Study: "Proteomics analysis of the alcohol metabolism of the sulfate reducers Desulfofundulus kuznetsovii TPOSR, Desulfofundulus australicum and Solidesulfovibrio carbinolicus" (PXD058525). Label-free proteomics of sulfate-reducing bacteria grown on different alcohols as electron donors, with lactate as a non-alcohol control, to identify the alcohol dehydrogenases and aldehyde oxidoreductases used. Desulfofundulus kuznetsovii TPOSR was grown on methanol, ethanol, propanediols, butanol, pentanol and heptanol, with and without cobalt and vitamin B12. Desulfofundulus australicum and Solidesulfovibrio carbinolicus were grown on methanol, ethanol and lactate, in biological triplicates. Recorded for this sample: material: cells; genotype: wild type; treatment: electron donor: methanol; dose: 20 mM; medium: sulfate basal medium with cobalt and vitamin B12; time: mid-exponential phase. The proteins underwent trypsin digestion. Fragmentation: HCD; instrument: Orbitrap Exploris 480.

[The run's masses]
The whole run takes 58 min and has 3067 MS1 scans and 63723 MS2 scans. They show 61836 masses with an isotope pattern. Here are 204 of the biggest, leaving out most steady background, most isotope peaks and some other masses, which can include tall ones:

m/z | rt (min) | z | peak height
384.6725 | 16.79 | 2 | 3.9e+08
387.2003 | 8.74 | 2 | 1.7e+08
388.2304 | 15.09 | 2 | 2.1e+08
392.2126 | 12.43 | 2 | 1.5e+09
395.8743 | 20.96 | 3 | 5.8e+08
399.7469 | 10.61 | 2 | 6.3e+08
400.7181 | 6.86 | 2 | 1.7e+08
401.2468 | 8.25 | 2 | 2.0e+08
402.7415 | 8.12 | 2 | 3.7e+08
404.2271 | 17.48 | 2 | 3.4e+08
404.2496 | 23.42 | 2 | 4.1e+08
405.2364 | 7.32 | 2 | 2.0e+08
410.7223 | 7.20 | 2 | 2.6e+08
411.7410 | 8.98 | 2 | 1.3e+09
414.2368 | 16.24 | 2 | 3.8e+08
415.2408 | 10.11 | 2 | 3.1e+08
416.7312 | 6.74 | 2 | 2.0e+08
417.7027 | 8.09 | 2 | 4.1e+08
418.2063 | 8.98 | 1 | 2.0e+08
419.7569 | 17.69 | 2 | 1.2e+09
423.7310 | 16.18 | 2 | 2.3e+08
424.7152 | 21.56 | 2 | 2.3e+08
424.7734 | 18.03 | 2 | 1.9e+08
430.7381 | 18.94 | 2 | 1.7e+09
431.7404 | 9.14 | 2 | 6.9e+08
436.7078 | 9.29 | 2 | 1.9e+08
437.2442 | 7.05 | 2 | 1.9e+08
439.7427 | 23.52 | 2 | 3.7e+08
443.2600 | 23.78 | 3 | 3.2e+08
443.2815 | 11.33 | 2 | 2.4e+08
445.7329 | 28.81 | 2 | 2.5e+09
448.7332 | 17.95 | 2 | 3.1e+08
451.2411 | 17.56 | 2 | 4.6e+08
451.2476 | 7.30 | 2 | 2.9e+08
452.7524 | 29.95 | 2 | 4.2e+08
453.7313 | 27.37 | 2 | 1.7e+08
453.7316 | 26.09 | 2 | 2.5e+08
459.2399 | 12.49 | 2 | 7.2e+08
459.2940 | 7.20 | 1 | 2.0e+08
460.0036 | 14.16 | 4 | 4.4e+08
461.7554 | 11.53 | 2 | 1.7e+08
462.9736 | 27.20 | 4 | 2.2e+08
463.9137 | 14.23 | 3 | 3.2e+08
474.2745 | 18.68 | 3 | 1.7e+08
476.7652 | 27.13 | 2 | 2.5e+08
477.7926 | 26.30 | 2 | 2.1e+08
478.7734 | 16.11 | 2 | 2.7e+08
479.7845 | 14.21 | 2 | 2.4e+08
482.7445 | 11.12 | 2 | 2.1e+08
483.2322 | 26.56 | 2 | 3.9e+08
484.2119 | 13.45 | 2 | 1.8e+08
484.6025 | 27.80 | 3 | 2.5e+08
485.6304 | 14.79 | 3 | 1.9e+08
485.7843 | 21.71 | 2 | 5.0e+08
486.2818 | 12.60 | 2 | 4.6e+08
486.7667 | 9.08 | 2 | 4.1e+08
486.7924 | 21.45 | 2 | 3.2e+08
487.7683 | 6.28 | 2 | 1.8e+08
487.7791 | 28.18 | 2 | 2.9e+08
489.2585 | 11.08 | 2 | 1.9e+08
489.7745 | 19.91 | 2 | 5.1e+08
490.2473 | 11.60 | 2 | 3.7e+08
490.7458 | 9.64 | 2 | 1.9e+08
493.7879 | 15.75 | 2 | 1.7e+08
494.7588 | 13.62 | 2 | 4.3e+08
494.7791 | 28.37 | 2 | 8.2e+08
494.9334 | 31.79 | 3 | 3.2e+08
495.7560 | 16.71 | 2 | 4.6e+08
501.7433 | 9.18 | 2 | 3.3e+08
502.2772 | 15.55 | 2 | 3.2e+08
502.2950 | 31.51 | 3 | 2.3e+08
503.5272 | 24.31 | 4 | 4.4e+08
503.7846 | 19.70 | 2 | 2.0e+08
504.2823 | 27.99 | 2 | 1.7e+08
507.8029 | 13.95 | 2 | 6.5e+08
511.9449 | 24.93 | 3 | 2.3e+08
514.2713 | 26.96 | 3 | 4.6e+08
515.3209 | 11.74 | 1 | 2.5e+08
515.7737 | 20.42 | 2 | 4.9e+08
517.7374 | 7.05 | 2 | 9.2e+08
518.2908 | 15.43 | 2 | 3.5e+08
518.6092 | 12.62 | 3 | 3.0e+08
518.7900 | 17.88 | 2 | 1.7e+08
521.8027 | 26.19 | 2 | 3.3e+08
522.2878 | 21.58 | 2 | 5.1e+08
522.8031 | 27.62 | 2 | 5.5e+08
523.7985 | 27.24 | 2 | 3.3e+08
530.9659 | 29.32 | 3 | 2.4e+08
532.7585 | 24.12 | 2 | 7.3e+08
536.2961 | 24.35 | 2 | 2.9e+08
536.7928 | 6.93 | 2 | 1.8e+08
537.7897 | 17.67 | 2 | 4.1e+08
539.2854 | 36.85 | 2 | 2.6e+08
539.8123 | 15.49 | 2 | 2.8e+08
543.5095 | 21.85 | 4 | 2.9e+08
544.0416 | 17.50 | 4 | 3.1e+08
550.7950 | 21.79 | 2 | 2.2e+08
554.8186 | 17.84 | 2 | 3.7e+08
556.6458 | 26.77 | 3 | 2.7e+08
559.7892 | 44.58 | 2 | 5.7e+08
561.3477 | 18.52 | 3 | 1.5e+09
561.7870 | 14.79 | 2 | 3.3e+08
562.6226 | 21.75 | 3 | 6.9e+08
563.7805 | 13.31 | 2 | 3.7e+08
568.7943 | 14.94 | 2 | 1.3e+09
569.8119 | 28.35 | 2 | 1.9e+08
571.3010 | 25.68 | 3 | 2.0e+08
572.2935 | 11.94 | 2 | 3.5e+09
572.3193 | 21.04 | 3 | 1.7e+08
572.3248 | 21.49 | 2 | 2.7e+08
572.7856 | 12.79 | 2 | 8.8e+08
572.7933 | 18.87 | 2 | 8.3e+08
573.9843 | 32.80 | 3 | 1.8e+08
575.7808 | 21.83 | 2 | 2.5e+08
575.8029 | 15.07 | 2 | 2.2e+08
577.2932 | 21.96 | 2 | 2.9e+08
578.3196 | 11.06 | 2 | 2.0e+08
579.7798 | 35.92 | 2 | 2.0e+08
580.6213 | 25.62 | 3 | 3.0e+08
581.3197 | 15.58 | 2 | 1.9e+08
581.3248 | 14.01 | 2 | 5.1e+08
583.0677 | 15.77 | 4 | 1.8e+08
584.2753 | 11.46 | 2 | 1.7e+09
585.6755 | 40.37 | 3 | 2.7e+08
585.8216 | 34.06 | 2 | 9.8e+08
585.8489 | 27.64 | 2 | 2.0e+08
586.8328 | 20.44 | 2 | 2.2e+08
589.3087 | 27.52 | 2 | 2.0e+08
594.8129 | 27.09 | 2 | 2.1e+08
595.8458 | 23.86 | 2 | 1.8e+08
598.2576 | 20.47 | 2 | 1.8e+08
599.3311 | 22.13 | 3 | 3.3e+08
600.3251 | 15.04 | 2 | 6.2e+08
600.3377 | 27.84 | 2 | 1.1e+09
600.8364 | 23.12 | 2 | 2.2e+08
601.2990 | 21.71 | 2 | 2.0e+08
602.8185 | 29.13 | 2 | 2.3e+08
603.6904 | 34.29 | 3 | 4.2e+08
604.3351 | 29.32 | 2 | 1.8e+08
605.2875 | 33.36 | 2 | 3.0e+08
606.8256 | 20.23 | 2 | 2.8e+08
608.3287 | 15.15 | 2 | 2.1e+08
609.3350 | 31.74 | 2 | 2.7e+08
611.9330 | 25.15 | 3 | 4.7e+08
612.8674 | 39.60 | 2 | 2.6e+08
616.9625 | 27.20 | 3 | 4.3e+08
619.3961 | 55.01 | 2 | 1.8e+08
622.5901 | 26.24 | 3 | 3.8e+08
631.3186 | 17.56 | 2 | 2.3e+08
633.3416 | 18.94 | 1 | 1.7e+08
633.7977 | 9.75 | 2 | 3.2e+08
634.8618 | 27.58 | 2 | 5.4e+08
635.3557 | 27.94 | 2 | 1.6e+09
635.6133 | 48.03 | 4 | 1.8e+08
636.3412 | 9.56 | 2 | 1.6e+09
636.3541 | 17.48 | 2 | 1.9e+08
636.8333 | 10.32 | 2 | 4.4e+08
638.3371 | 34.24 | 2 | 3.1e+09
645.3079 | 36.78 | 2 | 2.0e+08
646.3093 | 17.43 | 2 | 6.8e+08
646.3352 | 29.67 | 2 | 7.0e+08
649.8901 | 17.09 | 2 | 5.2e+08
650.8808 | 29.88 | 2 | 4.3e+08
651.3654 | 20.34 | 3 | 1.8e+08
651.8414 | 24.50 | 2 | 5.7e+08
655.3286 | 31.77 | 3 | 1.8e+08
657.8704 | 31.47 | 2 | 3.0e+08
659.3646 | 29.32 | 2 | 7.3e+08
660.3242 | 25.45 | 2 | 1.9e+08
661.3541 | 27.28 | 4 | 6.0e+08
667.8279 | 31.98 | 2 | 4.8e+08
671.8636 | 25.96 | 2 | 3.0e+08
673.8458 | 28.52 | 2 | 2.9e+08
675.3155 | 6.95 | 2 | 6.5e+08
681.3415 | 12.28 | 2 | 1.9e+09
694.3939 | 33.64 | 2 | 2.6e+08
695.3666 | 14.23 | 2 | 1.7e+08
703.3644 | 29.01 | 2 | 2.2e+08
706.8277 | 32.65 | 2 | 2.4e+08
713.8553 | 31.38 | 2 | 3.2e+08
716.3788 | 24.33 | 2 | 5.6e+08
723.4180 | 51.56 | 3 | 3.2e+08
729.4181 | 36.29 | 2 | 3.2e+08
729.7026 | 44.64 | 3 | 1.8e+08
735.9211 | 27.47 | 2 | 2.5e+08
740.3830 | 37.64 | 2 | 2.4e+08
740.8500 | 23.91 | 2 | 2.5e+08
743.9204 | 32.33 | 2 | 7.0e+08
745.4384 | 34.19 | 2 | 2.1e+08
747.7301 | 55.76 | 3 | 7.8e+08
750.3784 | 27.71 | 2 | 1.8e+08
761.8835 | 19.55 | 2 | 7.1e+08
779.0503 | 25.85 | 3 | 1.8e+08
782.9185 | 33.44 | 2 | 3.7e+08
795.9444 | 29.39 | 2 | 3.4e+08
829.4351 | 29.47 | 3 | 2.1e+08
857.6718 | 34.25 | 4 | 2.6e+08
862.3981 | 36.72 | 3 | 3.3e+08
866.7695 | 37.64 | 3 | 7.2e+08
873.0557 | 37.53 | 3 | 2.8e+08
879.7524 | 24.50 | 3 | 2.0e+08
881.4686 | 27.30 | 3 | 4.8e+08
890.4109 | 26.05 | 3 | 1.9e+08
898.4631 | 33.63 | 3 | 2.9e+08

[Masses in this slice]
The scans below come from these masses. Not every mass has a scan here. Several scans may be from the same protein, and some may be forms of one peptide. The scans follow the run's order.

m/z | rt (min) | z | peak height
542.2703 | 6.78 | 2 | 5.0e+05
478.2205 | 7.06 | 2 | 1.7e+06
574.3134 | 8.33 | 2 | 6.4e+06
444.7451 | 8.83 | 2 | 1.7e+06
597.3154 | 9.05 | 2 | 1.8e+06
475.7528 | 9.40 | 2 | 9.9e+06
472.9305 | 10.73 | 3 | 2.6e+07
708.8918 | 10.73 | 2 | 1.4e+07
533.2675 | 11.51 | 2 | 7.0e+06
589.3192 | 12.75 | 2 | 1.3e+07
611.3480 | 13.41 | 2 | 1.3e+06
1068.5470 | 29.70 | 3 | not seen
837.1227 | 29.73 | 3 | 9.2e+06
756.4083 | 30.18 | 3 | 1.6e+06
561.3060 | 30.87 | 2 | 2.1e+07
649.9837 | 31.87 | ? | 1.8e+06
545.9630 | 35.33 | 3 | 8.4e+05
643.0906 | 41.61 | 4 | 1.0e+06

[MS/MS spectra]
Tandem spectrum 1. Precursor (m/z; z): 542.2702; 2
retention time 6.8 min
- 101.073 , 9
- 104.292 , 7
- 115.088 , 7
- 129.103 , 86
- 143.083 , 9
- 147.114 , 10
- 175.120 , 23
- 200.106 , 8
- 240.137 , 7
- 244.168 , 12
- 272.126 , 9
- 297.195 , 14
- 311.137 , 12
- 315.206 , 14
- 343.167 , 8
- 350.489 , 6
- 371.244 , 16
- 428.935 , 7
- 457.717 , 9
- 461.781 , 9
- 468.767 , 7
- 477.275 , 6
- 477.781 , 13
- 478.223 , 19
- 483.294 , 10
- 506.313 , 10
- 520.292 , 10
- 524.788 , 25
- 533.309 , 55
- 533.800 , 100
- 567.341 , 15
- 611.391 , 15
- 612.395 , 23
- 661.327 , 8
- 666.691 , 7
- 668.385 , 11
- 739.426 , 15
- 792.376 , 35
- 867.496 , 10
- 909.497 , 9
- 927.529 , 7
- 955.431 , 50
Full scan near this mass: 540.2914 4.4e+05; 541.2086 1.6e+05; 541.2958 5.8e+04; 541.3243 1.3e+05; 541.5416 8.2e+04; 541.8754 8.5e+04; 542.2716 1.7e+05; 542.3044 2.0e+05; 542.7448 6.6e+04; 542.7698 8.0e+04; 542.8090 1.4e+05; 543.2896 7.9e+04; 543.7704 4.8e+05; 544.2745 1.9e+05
Fragment ions:
y1-H2O	129.103
y1	147.114
y7++	478.223
y5	661.327
y6	792.376
y7	955.431
Plausible peptides:
1. KYMEDRNK (prob. 80%)

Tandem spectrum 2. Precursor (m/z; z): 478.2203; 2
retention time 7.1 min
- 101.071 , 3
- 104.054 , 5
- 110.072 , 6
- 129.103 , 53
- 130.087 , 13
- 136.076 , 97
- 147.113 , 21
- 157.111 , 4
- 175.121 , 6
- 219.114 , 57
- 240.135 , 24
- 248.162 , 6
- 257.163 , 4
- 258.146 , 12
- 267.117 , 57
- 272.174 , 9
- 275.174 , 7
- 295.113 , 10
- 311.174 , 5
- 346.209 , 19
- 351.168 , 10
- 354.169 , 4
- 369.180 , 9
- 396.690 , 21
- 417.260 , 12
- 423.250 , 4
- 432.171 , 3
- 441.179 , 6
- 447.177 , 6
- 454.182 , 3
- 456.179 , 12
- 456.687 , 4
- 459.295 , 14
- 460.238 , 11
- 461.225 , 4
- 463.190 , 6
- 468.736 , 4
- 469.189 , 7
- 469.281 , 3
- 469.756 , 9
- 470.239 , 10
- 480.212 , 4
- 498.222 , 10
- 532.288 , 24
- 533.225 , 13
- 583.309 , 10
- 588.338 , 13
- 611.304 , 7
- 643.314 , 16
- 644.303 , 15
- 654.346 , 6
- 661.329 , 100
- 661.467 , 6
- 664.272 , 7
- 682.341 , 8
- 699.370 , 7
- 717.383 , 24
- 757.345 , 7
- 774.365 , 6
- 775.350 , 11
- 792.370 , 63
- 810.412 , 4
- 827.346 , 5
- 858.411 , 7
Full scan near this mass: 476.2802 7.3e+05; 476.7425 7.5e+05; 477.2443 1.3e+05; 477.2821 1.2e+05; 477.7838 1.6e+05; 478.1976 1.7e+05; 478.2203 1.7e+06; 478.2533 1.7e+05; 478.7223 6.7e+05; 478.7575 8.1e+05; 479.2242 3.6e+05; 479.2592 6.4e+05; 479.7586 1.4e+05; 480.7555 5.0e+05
Fragment ions:
imm. M	104.054
y1-H2O	129.103
y1-NH3	130.087
imm. Y	136.076
y1	147.113
a2	267.117
b2	295.113
y6++	396.690
y3	417.260
y4	532.288
y5-H2O	643.314
y5-NH3	644.303
y5	661.329
y6-H2O	774.365
y6-NH3	775.350
y6	792.370
Plausible peptides:
1. YMEDRNK (prob. 95%)

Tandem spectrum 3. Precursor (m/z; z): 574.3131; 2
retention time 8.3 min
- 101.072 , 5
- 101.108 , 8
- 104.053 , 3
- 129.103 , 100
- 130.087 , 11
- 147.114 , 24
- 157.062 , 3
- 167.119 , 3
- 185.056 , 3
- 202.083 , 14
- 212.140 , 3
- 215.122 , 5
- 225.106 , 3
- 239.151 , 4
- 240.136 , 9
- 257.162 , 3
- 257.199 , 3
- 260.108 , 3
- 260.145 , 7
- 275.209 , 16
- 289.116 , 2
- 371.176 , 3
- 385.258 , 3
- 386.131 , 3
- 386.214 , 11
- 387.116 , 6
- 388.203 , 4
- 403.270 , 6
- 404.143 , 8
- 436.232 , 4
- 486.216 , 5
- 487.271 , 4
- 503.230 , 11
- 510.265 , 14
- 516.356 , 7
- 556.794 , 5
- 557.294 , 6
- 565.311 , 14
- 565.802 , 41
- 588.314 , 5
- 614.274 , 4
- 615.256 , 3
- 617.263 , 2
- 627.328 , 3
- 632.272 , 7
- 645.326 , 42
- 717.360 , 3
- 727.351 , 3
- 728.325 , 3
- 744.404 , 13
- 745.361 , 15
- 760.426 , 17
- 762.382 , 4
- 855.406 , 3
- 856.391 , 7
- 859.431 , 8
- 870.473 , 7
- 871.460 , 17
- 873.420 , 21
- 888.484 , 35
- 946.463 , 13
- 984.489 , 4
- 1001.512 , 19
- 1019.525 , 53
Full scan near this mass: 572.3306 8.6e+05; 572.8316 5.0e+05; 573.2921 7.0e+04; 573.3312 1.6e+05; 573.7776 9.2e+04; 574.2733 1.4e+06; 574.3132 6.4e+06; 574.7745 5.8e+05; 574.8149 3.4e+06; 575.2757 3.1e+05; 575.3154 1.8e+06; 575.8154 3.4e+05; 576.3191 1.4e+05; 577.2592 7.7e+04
Fragment ions:
imm. Q	101.072
a1	101.108
imm. M	104.053
y1-H2O	129.103
y1-NH3	130.087
y1	147.114
QK internal	257.162
y2-H2O	257.199
MQ internal	260.108
b2	260.145
y2	275.209
b3-NH3	371.176
y3-H2O	385.258
b3	388.203
y3	403.270
y7-NH3++	436.232
b4	503.230
y8++	510.265
y4	516.356
p-H2O++	565.311
p-NH3++	565.802
b5	632.272
a6	717.360
b6-H2O	727.351
b6-NH3	728.325
b6	745.361
y6	760.426
b7-H2O	855.406
b7-NH3	856.391
y7-H2O	870.473
y7-NH3	871.460
b7	873.420
y7	888.484
b8-NH3	984.489
b8	1001.512
y8	1019.525
Plausible peptides:
1. KMQDELQKK (prob. 99%)
Another precursor seems to contribute: SNSDVGTTPGGR [z=2] - b2 202.083, b3 289.116, y4 386.214, b4 404.143, y6 588.314, y8 744.404, y9 859.431, y10 946.463

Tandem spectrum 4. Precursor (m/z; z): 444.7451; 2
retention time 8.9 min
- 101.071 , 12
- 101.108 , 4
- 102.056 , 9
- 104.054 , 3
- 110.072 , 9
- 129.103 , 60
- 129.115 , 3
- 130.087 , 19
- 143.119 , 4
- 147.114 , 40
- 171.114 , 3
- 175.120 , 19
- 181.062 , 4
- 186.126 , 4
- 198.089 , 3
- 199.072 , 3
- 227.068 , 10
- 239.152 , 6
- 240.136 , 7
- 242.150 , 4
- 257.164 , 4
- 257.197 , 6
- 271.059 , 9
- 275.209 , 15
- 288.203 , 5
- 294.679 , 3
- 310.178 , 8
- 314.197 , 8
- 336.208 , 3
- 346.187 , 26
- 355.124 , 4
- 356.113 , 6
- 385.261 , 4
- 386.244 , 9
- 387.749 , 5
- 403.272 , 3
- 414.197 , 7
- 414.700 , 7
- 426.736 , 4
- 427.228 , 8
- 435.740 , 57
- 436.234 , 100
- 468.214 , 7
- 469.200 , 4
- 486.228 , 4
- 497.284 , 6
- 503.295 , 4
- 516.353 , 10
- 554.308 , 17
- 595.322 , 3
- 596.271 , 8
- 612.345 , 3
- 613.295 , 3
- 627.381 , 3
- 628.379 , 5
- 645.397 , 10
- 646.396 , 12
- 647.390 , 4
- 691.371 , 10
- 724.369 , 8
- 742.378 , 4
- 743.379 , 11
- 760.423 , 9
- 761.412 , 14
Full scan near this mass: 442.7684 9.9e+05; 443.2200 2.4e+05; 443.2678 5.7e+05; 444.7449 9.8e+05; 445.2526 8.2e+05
Compared with scan 3, this peptide measures about 259.14 Da lighter. The peaks in common include scan 3's y1, y2, y3, y4 and y6. Shifted by that mass: that scan's b6 to 486.228 (b4 here), b8 to 742.378 (b6 here).
Fragment ions:
a1	101.071
imm. K	101.108
imm. E	102.056
y1-H2O	129.103
y1-NH3	130.087
y1	147.114
b2-NH3	227.068
LQ internal	242.150
QK internal	257.164
y2-H2O	257.197
y2	275.209
y5-H2O++	314.197
b3-H2O	355.124
b3-NH3	356.113
y3-H2O	385.261
y3-NH3	386.244
y3	403.272
p-H2O++	435.740
p-NH3++	436.234
b4-H2O	468.214
b4-NH3	469.200
b4	486.228
y4	516.353
b5-H2O	596.271
y5-H2O	627.381
y5-NH3	628.379
y5	645.397
b6-H2O	724.369
b6	742.378
y6	760.423
Plausible peptides:
1. QDELQKK (prob. 99%)

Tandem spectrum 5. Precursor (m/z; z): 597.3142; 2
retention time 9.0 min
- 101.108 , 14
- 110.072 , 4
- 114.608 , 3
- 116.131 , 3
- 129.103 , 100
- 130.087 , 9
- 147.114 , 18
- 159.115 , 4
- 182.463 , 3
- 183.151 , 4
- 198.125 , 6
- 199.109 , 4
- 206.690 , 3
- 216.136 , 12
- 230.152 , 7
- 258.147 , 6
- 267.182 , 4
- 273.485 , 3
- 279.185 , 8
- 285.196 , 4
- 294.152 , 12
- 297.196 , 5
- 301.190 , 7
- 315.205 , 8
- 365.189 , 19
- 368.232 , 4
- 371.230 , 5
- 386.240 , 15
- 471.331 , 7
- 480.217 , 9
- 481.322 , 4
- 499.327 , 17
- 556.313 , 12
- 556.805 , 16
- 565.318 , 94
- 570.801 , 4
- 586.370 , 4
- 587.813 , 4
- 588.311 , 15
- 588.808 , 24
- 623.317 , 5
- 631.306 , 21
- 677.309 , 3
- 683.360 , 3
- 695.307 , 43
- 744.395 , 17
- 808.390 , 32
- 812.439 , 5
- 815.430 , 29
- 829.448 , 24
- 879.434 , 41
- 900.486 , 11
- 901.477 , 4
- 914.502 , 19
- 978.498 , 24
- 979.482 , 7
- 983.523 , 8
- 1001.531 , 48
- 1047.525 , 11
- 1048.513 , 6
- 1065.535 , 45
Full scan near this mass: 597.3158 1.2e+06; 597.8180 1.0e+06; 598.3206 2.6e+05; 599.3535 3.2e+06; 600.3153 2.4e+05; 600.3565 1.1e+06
Fragment ions:
a1	101.108
y1-H2O	129.103
y1-NH3	130.087
y1	147.114
b2-H2O	198.125
b2-NH3	199.109
b2	216.136
y2-CH4SO	230.152
SVA internal	258.147
y2	294.152
b3-H2O	297.196
y3-CH4SO	301.190
b3	315.205
y3	365.189
b4-H2O	368.232
SVAL internal	371.230
b4	386.240
a5	471.331
y4	480.217
b5-H2O	481.322
b5	499.327
p-CH4SO++	565.318
p-H2O++	588.311
p-NH3++	588.808
y6-CH4SO	631.306
y6	695.307
y7-CH4SO	744.395
y7	808.390
y8-CH4SO	815.430
b8	829.448
y8	879.434
b9	900.486
y9-CH4SO	914.502
y9	978.498
b10-CH4SO	983.523
y10-CH4SO	1001.531
b10	1047.525
y10-NH3	1048.513
y10	1065.535
Plausible peptides:
1. KSVALSQDAM(+15.99)K (prob. 99%)

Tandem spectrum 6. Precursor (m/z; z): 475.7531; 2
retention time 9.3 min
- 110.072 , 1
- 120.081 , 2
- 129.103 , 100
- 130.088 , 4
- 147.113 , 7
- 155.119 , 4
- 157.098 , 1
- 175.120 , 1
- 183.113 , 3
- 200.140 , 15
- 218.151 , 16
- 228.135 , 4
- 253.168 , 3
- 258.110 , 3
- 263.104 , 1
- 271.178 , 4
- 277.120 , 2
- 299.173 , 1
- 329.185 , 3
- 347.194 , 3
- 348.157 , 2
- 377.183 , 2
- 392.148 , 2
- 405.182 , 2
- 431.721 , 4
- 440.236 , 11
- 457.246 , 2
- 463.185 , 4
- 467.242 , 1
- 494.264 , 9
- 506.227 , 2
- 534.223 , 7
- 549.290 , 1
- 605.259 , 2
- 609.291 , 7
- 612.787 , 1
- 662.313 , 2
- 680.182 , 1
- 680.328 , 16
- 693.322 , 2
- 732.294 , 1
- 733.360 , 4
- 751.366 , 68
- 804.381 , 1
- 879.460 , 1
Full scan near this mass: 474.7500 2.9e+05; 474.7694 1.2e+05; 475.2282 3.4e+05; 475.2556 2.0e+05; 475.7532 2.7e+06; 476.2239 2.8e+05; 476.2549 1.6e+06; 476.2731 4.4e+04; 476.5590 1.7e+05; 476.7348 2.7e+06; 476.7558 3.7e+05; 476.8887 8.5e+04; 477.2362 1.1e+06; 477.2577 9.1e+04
Fragment ions:
imm. F	120.081
y1-H2O	129.103
y1-NH3	130.088
y1	147.113
b2-NH3	183.113
b2	200.140
y2	218.151
b3-H2O	253.168
AAD internal	258.110
DF internal	263.104
b3	271.178
FE internal	277.120
y3-H2O	329.185
y3	347.194
FEA internal	348.157
DFE internal	392.148
AADF internal	405.182
y8-NH3++	431.721
y8++	440.236
b5	457.246
ADFE internal	463.185
p-NH3++	467.242
y4	494.264
y5	609.291
y6-H2O	662.313
y6	680.328
b7	733.360
y7	751.366
y8	879.460
Plausible peptides:
1. AKAADFEAK (prob. 99%)

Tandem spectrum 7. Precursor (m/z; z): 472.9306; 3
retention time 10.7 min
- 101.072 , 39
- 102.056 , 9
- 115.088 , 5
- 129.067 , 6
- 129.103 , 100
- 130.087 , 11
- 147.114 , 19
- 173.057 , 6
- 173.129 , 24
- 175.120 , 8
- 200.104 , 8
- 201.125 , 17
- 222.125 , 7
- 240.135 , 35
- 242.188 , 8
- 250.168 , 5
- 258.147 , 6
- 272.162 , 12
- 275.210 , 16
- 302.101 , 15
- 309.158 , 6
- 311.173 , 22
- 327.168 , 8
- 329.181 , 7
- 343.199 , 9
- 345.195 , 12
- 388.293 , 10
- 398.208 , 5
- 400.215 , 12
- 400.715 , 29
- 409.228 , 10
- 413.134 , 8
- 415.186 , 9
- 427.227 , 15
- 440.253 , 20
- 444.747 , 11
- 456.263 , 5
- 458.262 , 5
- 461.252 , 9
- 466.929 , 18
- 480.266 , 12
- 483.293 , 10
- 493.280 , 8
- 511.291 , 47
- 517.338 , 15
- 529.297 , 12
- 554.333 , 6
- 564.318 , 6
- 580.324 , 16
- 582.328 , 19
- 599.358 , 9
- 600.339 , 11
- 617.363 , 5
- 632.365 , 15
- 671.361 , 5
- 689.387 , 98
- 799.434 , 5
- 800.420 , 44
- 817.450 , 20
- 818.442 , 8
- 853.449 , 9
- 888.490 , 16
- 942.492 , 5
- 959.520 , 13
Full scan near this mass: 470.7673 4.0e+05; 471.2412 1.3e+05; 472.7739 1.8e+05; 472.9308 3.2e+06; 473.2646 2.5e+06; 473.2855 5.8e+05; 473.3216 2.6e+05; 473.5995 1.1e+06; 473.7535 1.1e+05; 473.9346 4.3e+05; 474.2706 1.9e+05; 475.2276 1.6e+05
Fragment ions:
imm. Q	101.072
a1	102.056
y1-H2O	129.103
y1-NH3	130.087
y1	147.114
GD internal	173.057
SL-CO internal	173.129
AQ internal	200.104
SL internal	201.125
b2-H2O	240.135
LK internal	242.188
y4-H2O++	250.168
b2	258.147
SLA internal	272.162
y2	275.210
GDE internal	302.101
b3-H2O	327.168
SLAA internal	343.199
y6++	345.195
y3	388.293
y7-NH3++	400.715
y7++	409.228
GDEL internal	415.186
b4-H2O	440.253
y8++	444.747
b4	458.262
p-H2O+++	466.929
y9++	480.266
b5-H2O	511.291
y4	517.338
b5	529.297
y11++	580.324
b6-H2O	582.328
b6	600.339
y5	632.365
y6	689.387
y7-H2O	799.434
y7-NH3	800.420
y7	817.450
y8	888.490
y9-NH3	942.492
y9	959.520
Plausible peptides:
1. EKSLAAQGDELKK (prob. 99%)

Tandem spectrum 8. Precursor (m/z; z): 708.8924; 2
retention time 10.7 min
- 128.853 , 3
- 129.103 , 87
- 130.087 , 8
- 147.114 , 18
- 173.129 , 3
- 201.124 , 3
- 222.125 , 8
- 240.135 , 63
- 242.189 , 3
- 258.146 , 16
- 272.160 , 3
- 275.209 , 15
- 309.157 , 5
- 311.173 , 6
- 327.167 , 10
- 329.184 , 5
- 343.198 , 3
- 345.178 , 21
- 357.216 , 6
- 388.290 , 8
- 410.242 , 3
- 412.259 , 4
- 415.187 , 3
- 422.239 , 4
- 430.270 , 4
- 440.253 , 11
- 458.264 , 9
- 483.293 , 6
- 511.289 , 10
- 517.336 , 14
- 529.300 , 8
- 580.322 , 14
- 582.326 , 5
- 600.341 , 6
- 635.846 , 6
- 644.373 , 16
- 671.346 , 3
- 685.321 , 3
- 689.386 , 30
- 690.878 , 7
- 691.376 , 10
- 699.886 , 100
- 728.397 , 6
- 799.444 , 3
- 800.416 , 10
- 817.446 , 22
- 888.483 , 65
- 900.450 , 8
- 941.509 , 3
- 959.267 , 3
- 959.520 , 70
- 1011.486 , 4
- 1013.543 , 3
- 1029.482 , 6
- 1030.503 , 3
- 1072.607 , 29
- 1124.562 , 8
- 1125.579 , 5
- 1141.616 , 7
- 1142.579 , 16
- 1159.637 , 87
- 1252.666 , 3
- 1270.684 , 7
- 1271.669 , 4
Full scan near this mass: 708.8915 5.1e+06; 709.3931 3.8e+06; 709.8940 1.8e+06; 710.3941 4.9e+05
Same neutral mass as scan 7, at another charge and at about the same time. Recurring here: scan 7's y2, y3, y4, y6, y7, y8, y9 and y11++.
Fragment ions:
y1-H2O	129.103
y1-NH3	130.087
y1	147.114
SL-CO internal	173.129
SL internal	201.124
b2-H2O	240.135
LK internal	242.189
b2	258.146
SLA internal	272.160
y2	275.209
b3-H2O	327.167
SLAA internal	343.198
b3	345.178
y3	388.290
GDEL internal	415.187
a4	430.270
b4-H2O	440.253
b4	458.264
b5-H2O	511.289
y4	517.336
b5	529.300
y11++	580.322
b6-H2O	582.326
b6	600.341
b12++	635.846
y12++	644.373
y6	689.386
p-H2O++	699.886
b7	728.397
y7-H2O	799.444
y7-NH3	800.416
y7	817.446
y8	888.483
b9	900.450
y9-H2O	941.509
y9	959.520
b10-H2O	1011.486
b10	1029.482
y10	1072.607
b11-H2O	1124.562
y11-H2O	1141.616
b11	1142.579
y11	1159.637
b12-H2O	1252.666
b12	1270.684
Plausible peptides:
1. EKSLAAQGDELKK (prob. 99%)

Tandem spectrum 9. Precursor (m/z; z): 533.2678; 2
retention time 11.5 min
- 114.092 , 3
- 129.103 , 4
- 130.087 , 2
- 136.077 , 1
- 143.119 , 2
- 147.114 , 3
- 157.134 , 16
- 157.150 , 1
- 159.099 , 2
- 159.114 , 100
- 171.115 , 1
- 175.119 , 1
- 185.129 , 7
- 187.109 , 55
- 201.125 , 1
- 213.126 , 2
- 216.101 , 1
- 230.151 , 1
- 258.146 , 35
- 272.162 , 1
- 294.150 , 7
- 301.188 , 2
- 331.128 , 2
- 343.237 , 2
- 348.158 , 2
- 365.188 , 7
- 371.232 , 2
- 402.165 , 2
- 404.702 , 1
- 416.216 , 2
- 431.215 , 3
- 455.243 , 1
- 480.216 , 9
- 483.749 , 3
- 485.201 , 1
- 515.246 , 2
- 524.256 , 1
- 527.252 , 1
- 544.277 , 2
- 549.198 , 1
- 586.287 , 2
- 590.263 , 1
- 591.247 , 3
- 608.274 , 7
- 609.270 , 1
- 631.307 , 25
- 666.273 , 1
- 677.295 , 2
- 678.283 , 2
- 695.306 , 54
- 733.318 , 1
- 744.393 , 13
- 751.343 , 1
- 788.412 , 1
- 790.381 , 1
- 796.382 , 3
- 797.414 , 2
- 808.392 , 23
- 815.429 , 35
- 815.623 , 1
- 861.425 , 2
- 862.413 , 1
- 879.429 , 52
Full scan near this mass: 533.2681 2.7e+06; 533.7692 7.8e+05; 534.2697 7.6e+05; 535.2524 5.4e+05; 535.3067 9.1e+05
Against scan 5, this peptide measures about 128.09 Da lighter. The peaks in common include scan 5's y1, y2, y3, y4, y6, y7 and y8. Shifted by that mass: that scan's b3 to 187.109 (b2 here), b4 to 258.146 (b3 here), b5 to 371.232 (b4 here).
Fragment ions:
y1-H2O	129.103
y1-NH3	130.087
VA-CO internal	143.119
y1	147.114
AL-CO internal	157.134
a2	159.114
VA internal	171.115
AL internal	185.129
b2	187.109
LS internal	201.125
SQ internal	216.101
a3	230.151
b3	258.146
ALS internal	272.162
y2	294.150
y3-CH4SO	301.188
SQD internal	331.128
a4	343.237
y6++	348.158
y3	365.188
b4	371.232
SQDA internal	402.165
y7++	404.702
y4-CH4SO	416.216
y8-H2O++	431.215
y4	480.216
y5-CH4SO	544.277
y5-H2O	590.263
y5-NH3	591.247
y5	608.274
y6-CH4SO	631.307
y6-H2O	677.295
y6-NH3	678.283
y6	695.306
y7-CH4SO	744.393
y7-H2O	790.381
y7	808.392
y8-CH4SO	815.429
y8-H2O	861.425
y8	879.429
Plausible peptides:
1. SVALSQDAM(+15.99)K (prob. 99%)

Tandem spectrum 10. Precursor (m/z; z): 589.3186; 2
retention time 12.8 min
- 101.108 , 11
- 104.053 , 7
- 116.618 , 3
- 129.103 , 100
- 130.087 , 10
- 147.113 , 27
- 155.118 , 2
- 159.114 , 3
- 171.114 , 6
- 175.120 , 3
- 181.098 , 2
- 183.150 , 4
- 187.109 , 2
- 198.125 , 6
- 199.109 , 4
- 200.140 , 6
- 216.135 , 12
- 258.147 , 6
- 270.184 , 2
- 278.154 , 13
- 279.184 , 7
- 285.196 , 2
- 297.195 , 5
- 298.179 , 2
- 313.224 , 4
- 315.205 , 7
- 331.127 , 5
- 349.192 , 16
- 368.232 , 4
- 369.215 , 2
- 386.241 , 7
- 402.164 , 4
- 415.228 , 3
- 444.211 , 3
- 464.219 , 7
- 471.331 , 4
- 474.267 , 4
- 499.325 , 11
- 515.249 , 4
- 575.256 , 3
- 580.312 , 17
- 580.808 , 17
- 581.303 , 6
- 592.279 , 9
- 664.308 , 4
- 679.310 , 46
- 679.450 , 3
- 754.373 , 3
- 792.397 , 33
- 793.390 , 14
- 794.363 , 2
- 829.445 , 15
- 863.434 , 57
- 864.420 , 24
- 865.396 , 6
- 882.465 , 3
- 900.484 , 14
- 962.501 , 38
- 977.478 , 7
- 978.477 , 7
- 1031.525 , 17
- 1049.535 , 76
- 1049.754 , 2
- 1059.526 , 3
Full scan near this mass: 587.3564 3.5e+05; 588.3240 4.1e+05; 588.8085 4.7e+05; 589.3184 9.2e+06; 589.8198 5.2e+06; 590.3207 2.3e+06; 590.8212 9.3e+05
Compared with scan 5, this peptide measures about 15.99 Da lighter. The peaks in common include scan 5's b2, b3, b4, b5, b8, b9 and y1. Shifted by that mass: scan 5's b10 to 1031.525, y2 to 278.154, y3 to 349.192, y4 to 464.219, y6 to 679.310.
Fragment ions:
a1	101.108
imm. M	104.053
y1-H2O	129.103
y1-NH3	130.087
y1	147.113
SV-CO internal	159.114
VA internal	171.114
SV internal	187.109
b2-H2O	198.125
b2-NH3	199.109
b2	216.135
SVA internal	258.147
y2	278.154
b3-H2O	297.195
b3-NH3	298.179
b3	315.205
SQD internal	331.127
y3	349.192
b4-H2O	368.232
b4-NH3	369.215
b4	386.241
SQDA internal	402.164
b8++	415.228
LSQD internal	444.211
y4	464.219
a5	471.331
b5	499.325
y5-NH3	575.256
p-H2O++	580.312
p-NH3++	580.808
y5	592.279
y6	679.310
y7	792.397
b8	829.445
y8	863.434
b9-H2O	882.465
b9	900.484
y9	962.501
b10	1031.525
y10	1049.535
Plausible peptides:
1. KSVALSQDAMK (prob. 99%)

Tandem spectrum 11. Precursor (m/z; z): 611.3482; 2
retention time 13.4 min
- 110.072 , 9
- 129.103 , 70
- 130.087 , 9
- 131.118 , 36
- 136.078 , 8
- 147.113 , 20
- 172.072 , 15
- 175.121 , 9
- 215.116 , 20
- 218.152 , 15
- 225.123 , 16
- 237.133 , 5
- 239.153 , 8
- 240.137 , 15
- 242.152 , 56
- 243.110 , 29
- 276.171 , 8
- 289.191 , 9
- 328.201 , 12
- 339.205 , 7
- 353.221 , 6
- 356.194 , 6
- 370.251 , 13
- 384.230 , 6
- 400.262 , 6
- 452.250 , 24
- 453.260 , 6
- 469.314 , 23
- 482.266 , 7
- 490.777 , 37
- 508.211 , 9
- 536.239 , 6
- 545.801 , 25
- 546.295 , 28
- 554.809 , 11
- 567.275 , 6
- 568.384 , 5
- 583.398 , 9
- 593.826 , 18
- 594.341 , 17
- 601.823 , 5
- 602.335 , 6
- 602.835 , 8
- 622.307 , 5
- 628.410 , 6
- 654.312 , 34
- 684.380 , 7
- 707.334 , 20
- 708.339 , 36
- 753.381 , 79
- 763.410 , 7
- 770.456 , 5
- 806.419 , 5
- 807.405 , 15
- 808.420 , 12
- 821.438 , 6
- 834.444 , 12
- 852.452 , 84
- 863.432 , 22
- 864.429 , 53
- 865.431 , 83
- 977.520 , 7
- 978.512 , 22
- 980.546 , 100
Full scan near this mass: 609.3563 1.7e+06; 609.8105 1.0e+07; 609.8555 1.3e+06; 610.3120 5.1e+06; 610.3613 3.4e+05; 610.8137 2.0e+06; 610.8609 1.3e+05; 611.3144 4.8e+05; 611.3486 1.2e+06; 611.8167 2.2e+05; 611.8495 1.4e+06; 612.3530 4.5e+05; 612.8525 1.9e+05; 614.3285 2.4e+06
Fragment ions:
y1-H2O	129.103
y1-NH3	130.087
imm. Y	136.078
y1	147.113
y2	218.152
b2-NH3	225.123
b2	242.152
y3	289.191
b3-NH3	353.221
b3	370.251
y4	452.250
b4	469.314
y9-NH3++	482.266
y9++	490.777
y10-H2O++	545.801
y10-NH3++	546.295
y10++	554.809
y5	567.275
b5	568.384
p-H2O++	602.335
p-NH3++	602.835
y6	654.312
y7	753.381
b7	770.456
y8-H2O	834.444
y8	852.452
y9	980.546
Plausible peptides:
1. LQKVVSDYAAK (prob. 99%)
Another precursor seems to contribute: GGGALGVSQSETR [z=2] - b3 172.072, y1 175.121, b4 243.110, y2 276.171, b5 356.194, y6 707.334, y8 863.432

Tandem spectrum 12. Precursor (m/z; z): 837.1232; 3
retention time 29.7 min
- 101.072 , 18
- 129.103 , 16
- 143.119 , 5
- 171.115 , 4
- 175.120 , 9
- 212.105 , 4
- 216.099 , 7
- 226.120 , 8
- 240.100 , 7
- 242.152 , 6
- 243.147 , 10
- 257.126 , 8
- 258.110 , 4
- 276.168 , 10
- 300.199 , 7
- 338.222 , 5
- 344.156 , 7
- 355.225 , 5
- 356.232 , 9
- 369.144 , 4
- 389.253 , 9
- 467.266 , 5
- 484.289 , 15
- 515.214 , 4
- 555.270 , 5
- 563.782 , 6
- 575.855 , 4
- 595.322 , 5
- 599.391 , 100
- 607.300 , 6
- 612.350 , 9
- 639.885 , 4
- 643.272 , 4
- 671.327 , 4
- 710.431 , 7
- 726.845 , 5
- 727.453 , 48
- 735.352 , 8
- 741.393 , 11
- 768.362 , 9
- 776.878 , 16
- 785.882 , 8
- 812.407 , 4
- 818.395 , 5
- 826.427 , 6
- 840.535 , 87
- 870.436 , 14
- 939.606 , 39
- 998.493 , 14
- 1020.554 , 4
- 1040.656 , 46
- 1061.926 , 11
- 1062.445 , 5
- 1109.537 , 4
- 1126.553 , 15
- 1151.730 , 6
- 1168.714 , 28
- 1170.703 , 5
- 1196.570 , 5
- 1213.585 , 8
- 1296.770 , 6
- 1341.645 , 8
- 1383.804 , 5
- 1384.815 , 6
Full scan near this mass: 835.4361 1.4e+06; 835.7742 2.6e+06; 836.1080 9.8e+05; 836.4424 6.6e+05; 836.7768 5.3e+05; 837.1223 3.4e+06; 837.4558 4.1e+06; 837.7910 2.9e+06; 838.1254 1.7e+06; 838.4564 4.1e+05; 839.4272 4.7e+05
Fragment ions:
imm. Q	101.072
y1	175.120
QS internal	216.099
b2-NH3	226.120
QE-H2O internal	240.100
LQ internal	242.152
b2	243.147
QQ internal	257.126
QE internal	258.110
y2	276.168
y5++	300.199
b3-H2O	338.222
QQS internal	344.156
y6-H2O++	355.225
b3	356.232
y3	389.253
b4-NH3	467.266
b4	484.289
QQEE internal	515.214
b9-NH3++	555.270
b9++	563.782
y10-H2O++	575.855
b5-NH3	595.322
y5	599.391
b10++	607.300
b5	612.350
y11-H2O++	639.885
b11++	671.327
y6-NH3	710.431
b12-NH3++	726.845
y6	727.453
b12++	735.352
b6	741.393
b13-H2O++	776.878
b13++	785.882
y7	840.535
b7	870.436
y8	939.606
b8	998.493
y9	1040.656
b9-NH3	1109.537
b9	1126.553
y10	1168.714
b10-NH3	1196.570
b10	1213.585
y11	1296.770
b11	1341.645
y12	1383.804
y12 13C	1384.815
Plausible peptides:
1. NKLQQEEQQSQQTVLQPLLTR (prob. 99%)

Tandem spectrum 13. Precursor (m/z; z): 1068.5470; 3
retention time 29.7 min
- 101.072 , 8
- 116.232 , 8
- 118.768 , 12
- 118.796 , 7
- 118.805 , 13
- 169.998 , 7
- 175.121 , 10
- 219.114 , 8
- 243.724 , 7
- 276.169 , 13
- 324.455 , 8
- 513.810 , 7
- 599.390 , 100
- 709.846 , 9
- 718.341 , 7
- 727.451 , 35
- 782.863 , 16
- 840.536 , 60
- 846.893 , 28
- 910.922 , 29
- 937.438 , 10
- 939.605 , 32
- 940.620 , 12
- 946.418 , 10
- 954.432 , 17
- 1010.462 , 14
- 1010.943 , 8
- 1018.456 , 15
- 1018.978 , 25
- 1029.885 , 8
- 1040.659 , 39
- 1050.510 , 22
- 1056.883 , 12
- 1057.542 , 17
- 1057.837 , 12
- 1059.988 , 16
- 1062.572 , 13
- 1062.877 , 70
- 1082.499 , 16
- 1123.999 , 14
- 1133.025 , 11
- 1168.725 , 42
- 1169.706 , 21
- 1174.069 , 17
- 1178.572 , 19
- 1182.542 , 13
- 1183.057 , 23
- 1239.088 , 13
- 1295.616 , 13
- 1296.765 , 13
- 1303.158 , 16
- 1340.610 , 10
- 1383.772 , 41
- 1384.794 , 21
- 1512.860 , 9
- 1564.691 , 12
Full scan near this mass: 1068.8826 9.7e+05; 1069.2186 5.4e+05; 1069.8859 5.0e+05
Relative to scan 12, this peptide measures about 694.27 Da heavier. Shared peaks include scan 12's y2, y5, y6, y7, y8, y9, y10 and y11. Shifted by that mass, divided by the ion's charge: that scan's b2 to 937.438 (b7 here), b3 to 1050.510 (b8 here), b4 to 1178.572 (b9 here), b7 to 1564.691 (b12 here), b9++ to 910.922 (b14++ here).
Fragment ions:
imm. Q	101.072
y1	175.121
y2	276.169
y5	599.390
b11++	718.341
y6	727.451
b12++	782.863
y7	840.536
b13++	846.893
b14++	910.922
b7	937.438
y8	939.605
b15++	954.432
b16++	1018.456
y9	1040.659
b8	1050.510
p-NH3+++	1062.877
b17++	1082.499
b18-H2O++	1123.999
b18++	1133.025
y10	1168.725
b9	1178.572
b19++	1182.542
b20++	1239.088
y11	1296.765
b12	1564.691
Plausible peptides:
1. YMEDRNKLQQEEQQSQQTVLQPLLTR (prob. 99%)

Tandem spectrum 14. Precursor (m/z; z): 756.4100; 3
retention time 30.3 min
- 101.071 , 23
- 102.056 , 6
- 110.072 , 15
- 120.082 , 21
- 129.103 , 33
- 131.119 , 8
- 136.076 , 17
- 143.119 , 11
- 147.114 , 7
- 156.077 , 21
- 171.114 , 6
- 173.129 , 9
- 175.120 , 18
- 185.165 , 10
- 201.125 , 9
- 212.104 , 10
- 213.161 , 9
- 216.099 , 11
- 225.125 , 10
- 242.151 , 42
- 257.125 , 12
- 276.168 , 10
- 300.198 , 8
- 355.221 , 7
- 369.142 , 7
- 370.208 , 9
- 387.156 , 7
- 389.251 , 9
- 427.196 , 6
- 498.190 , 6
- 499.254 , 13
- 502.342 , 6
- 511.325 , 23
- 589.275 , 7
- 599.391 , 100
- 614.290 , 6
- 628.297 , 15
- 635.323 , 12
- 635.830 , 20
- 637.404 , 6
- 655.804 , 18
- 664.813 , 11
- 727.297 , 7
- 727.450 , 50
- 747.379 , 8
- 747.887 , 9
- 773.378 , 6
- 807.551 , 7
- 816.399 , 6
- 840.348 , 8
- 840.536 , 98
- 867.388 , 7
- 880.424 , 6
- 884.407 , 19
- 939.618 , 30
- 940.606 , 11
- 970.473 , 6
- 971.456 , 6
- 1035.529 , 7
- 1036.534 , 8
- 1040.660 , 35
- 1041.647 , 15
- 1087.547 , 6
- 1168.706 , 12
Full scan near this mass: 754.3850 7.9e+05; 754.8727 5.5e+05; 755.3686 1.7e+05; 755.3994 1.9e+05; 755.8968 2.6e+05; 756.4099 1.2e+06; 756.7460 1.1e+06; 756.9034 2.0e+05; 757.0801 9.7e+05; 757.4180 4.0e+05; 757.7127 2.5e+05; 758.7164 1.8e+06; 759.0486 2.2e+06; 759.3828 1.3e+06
Against scan 12, the neutral mass is about 242.14 Da lighter. Shared peaks include scan 12's y2, y3, y5, y5++, y6, y7, y9 and y10. Shifted by that mass: scan 12's b4 to 242.151 (b2 here), b5 to 370.208 (b3 here), b6 to 499.254 (b4 here), b7 to 628.297 (b5 here), b9 to 884.407 (b7 here).
Fragment ions:
imm. Q	101.071
imm. E	102.056
TV-CO internal	173.129
y1	175.120
VL-CO internal	185.165
TV internal	201.125
VL internal	213.161
QS internal	216.099
b2-NH3	225.125
b2	242.151
QQ internal	257.125
y2	276.168
y5++	300.198
y6-H2O++	355.221
b3	370.208
y3	389.251
b4	499.254
y4	502.342
y5	599.391
b5	628.297
y6	727.450
y7	840.536
b7-NH3	867.388
b7	884.407
b8	971.456
y9	1040.660
y10	1168.706
Plausible peptides:
1. LQQEEQQSQQTVLQPLLTR (prob. 99%)

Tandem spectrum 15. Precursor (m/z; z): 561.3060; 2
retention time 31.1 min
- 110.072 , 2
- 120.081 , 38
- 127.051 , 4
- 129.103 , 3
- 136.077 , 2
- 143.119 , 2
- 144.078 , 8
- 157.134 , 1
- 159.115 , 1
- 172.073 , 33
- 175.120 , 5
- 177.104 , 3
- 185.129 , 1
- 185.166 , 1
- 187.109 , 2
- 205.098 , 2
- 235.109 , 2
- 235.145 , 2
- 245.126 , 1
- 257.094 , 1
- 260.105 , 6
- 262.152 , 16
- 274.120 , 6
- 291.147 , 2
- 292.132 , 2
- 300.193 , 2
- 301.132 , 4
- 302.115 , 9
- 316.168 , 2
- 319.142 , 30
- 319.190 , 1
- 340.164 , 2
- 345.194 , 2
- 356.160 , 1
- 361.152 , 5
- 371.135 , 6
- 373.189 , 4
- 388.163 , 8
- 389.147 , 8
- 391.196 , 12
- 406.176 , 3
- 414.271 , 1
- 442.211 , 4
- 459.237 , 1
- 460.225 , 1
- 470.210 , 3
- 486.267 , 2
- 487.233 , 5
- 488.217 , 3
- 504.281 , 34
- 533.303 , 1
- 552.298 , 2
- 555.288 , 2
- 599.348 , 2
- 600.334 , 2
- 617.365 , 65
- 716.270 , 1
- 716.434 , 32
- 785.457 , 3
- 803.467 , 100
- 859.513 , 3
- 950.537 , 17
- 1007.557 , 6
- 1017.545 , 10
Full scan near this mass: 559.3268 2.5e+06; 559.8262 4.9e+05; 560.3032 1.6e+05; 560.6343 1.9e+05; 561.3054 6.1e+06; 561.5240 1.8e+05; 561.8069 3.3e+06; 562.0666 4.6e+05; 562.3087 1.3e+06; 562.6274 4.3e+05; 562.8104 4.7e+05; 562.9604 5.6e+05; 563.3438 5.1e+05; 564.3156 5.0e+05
Fragment ions:
imm. F	120.081
a2	144.078
SV-CO internal	159.115
b2	172.073
y1	175.120
GF-CO internal	177.104
SV internal	187.109
GF internal	205.098
FS internal	235.109
y2-NH3	245.126
y2	262.152
GFS-H2O internal	274.120
a3	291.147
GFS internal	292.132
SVI internal	300.193
b3-H2O	301.132
b3-NH3	302.115
b3	319.142
y3-H2O	373.189
b4-H2O	388.163
b4-NH3	389.147
y3	391.196
b4	406.176
y4-H2O	486.267
b5-H2O	487.233
b5-NH3	488.217
y4	504.281
p-H2O++	552.298
y5-NH3	600.334
y5	617.365
y6	716.434
y7-H2O	785.457
y7	803.467
y8	950.537
y9	1007.557
Plausible peptides:
1. NGFSVILESR (prob. 99%)

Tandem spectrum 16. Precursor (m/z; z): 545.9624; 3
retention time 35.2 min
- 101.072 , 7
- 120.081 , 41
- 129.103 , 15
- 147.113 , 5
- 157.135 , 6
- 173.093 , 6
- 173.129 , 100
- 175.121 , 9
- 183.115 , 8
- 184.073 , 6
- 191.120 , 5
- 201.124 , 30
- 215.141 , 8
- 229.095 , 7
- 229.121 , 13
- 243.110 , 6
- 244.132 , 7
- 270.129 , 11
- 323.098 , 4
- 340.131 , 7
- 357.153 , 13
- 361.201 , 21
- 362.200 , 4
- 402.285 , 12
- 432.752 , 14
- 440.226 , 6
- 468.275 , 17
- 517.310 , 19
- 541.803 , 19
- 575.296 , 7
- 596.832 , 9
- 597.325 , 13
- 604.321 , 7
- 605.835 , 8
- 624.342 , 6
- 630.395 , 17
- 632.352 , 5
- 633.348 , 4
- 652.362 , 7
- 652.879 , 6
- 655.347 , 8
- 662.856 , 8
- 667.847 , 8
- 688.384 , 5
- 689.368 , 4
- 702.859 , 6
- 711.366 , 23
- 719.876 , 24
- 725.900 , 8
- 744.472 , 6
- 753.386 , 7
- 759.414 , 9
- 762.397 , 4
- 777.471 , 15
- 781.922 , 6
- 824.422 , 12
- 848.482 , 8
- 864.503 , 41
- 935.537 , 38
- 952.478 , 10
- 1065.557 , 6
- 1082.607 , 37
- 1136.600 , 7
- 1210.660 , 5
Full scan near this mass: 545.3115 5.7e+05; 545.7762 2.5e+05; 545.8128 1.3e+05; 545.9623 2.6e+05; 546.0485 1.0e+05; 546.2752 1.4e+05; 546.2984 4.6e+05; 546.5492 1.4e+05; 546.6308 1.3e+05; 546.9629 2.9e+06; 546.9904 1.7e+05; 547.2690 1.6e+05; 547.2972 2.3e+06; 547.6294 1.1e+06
Fragment ions:
imm. Q	101.072
imm. F	120.081
y1-H2O	129.103
y1	147.113
a2	201.124
b2	229.121
y11++	604.321
y5	624.342
y6	753.386
y7	824.422
y8	952.478
y9	1065.557
y10	1136.600
Plausible peptides:
1. LDVTAAIQAEFDKSK (prob. 99%)
Another precursor seems to contribute: SLNNQFASFIDKVR [z=3] - y1 175.121, y3 402.285, y4 517.310, y5 630.395, y6 777.471, y7 864.503, y8 935.537, y9 1082.607, y10 1210.660

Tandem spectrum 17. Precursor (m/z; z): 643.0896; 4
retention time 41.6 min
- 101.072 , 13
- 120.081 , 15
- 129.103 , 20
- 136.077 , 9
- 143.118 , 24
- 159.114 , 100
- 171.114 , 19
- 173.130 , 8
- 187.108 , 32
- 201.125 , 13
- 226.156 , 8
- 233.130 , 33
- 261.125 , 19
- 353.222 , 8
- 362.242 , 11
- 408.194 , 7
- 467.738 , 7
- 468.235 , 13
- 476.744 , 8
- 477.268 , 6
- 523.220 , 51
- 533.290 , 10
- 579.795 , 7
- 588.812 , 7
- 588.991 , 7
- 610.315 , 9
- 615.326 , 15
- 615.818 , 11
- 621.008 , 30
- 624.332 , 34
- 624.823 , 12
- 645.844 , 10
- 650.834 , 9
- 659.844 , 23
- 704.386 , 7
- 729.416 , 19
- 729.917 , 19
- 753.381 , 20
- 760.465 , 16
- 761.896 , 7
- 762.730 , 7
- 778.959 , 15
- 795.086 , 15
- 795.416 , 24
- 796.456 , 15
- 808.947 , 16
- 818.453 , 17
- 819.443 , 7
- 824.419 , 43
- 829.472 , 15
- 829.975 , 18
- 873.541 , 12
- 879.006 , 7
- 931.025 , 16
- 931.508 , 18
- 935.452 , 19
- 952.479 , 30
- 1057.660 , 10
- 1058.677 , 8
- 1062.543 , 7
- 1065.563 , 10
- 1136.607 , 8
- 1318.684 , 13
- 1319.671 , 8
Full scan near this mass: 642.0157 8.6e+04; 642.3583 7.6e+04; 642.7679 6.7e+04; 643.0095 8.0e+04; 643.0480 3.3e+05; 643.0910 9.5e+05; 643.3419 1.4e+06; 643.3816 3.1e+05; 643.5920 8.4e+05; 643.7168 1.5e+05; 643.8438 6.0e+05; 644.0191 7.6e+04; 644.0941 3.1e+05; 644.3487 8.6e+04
Compared with scan 16, this peptide measures about 933.46 Da heavier. Shared peaks include scan 16's y5, y6, y7, y8, y9 and y10.
Fragment ions:
imm. Q	101.072
imm. F	120.081
y1-H2O	129.103
imm. Y	136.077
a2	159.114
VT-CO internal	173.130
b2	187.108
VT internal	201.125
PK internal	226.156
PY-CO internal	233.130
PY internal	261.125
y3	362.242
PYF internal	408.194
b8++	467.738
y8-NH3++	468.235
y8++	476.744
y4	477.268
PYFD internal	523.220
y9++	533.290
y17+++	621.008
y5	624.332
y12-H2O++	645.844
y13++	704.386
y6	753.381
y14++	761.896
y20+++	762.730
y21+++	795.086
y21+++ 13C	795.416
y7	824.419
y17++	931.025
y8-NH3	935.452
y8	952.479
y9	1065.563
y10	1136.607
Plausible peptides:
1. SVPYFDPKLDVTAAIQAEFDKSK (prob. 99%)

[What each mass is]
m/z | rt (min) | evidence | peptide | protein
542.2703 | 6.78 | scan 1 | KYMEDRNK (uncertain) | Molecular chaperone Skp (A0A4P6HIT8), if the peptide is right
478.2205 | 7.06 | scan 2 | YMEDRNK | Molecular chaperone Skp (A0A4P6HIT8)
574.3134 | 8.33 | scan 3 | KMQDELQKK | Molecular chaperone Skp (A0A4P6HIT8)
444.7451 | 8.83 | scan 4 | QDELQKK | Molecular chaperone Skp (A0A4P6HIT8)
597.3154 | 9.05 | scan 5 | KSVALSQDAM(+15.99)K | Molecular chaperone Skp (A0A4P6HIT8)
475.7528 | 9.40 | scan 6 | AKAADFEAK | Molecular chaperone Skp (A0A4P6HIT8)
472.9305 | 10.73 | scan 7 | EKSLAAQGDELKK | Molecular chaperone Skp (A0A4P6HIT8)
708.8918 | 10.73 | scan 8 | EKSLAAQGDELKK | Molecular chaperone Skp (A0A4P6HIT8)
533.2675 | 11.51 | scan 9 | SVALSQDAM(+15.99)K | Molecular chaperone Skp (A0A4P6HIT8)
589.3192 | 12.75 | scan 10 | KSVALSQDAMK | Molecular chaperone Skp (A0A4P6HIT8)
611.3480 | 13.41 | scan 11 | LQKVVSDYAAK | Molecular chaperone Skp (A0A4P6HIT8)
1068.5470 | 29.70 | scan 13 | YMEDRNKLQQEEQQSQQTVLQPLLTR | Molecular chaperone Skp (A0A4P6HIT8)
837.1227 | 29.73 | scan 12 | NKLQQEEQQSQQTVLQPLLTR | Molecular chaperone Skp (A0A4P6HIT8)
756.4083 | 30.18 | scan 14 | LQQEEQQSQQTVLQPLLTR | Molecular chaperone Skp (A0A4P6HIT8)
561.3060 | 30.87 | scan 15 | NGFSVILESR | Molecular chaperone Skp (A0A4P6HIT8)
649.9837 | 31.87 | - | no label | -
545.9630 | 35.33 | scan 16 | LDVTAAIQAEFDKSK | Molecular chaperone Skp (A0A4P6HIT8)
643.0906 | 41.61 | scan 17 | SVPYFDPKLDVTAAIQAEFDKSK | Molecular chaperone Skp (A0A4P6HIT8)

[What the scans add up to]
- Scans 2, 3, 4, 5, 6, 7, 8, 9, 10, 11, 12, 13, 14, 15, 16 and 17: 14 peptides of Molecular chaperone Skp (C3Y92_03375, A0A4P6HIT8, Solidesulfovibrio carbinolicus). These scans cover residues 56-95 and 99-168 of its 168 residues. Scan 1 may belong here too.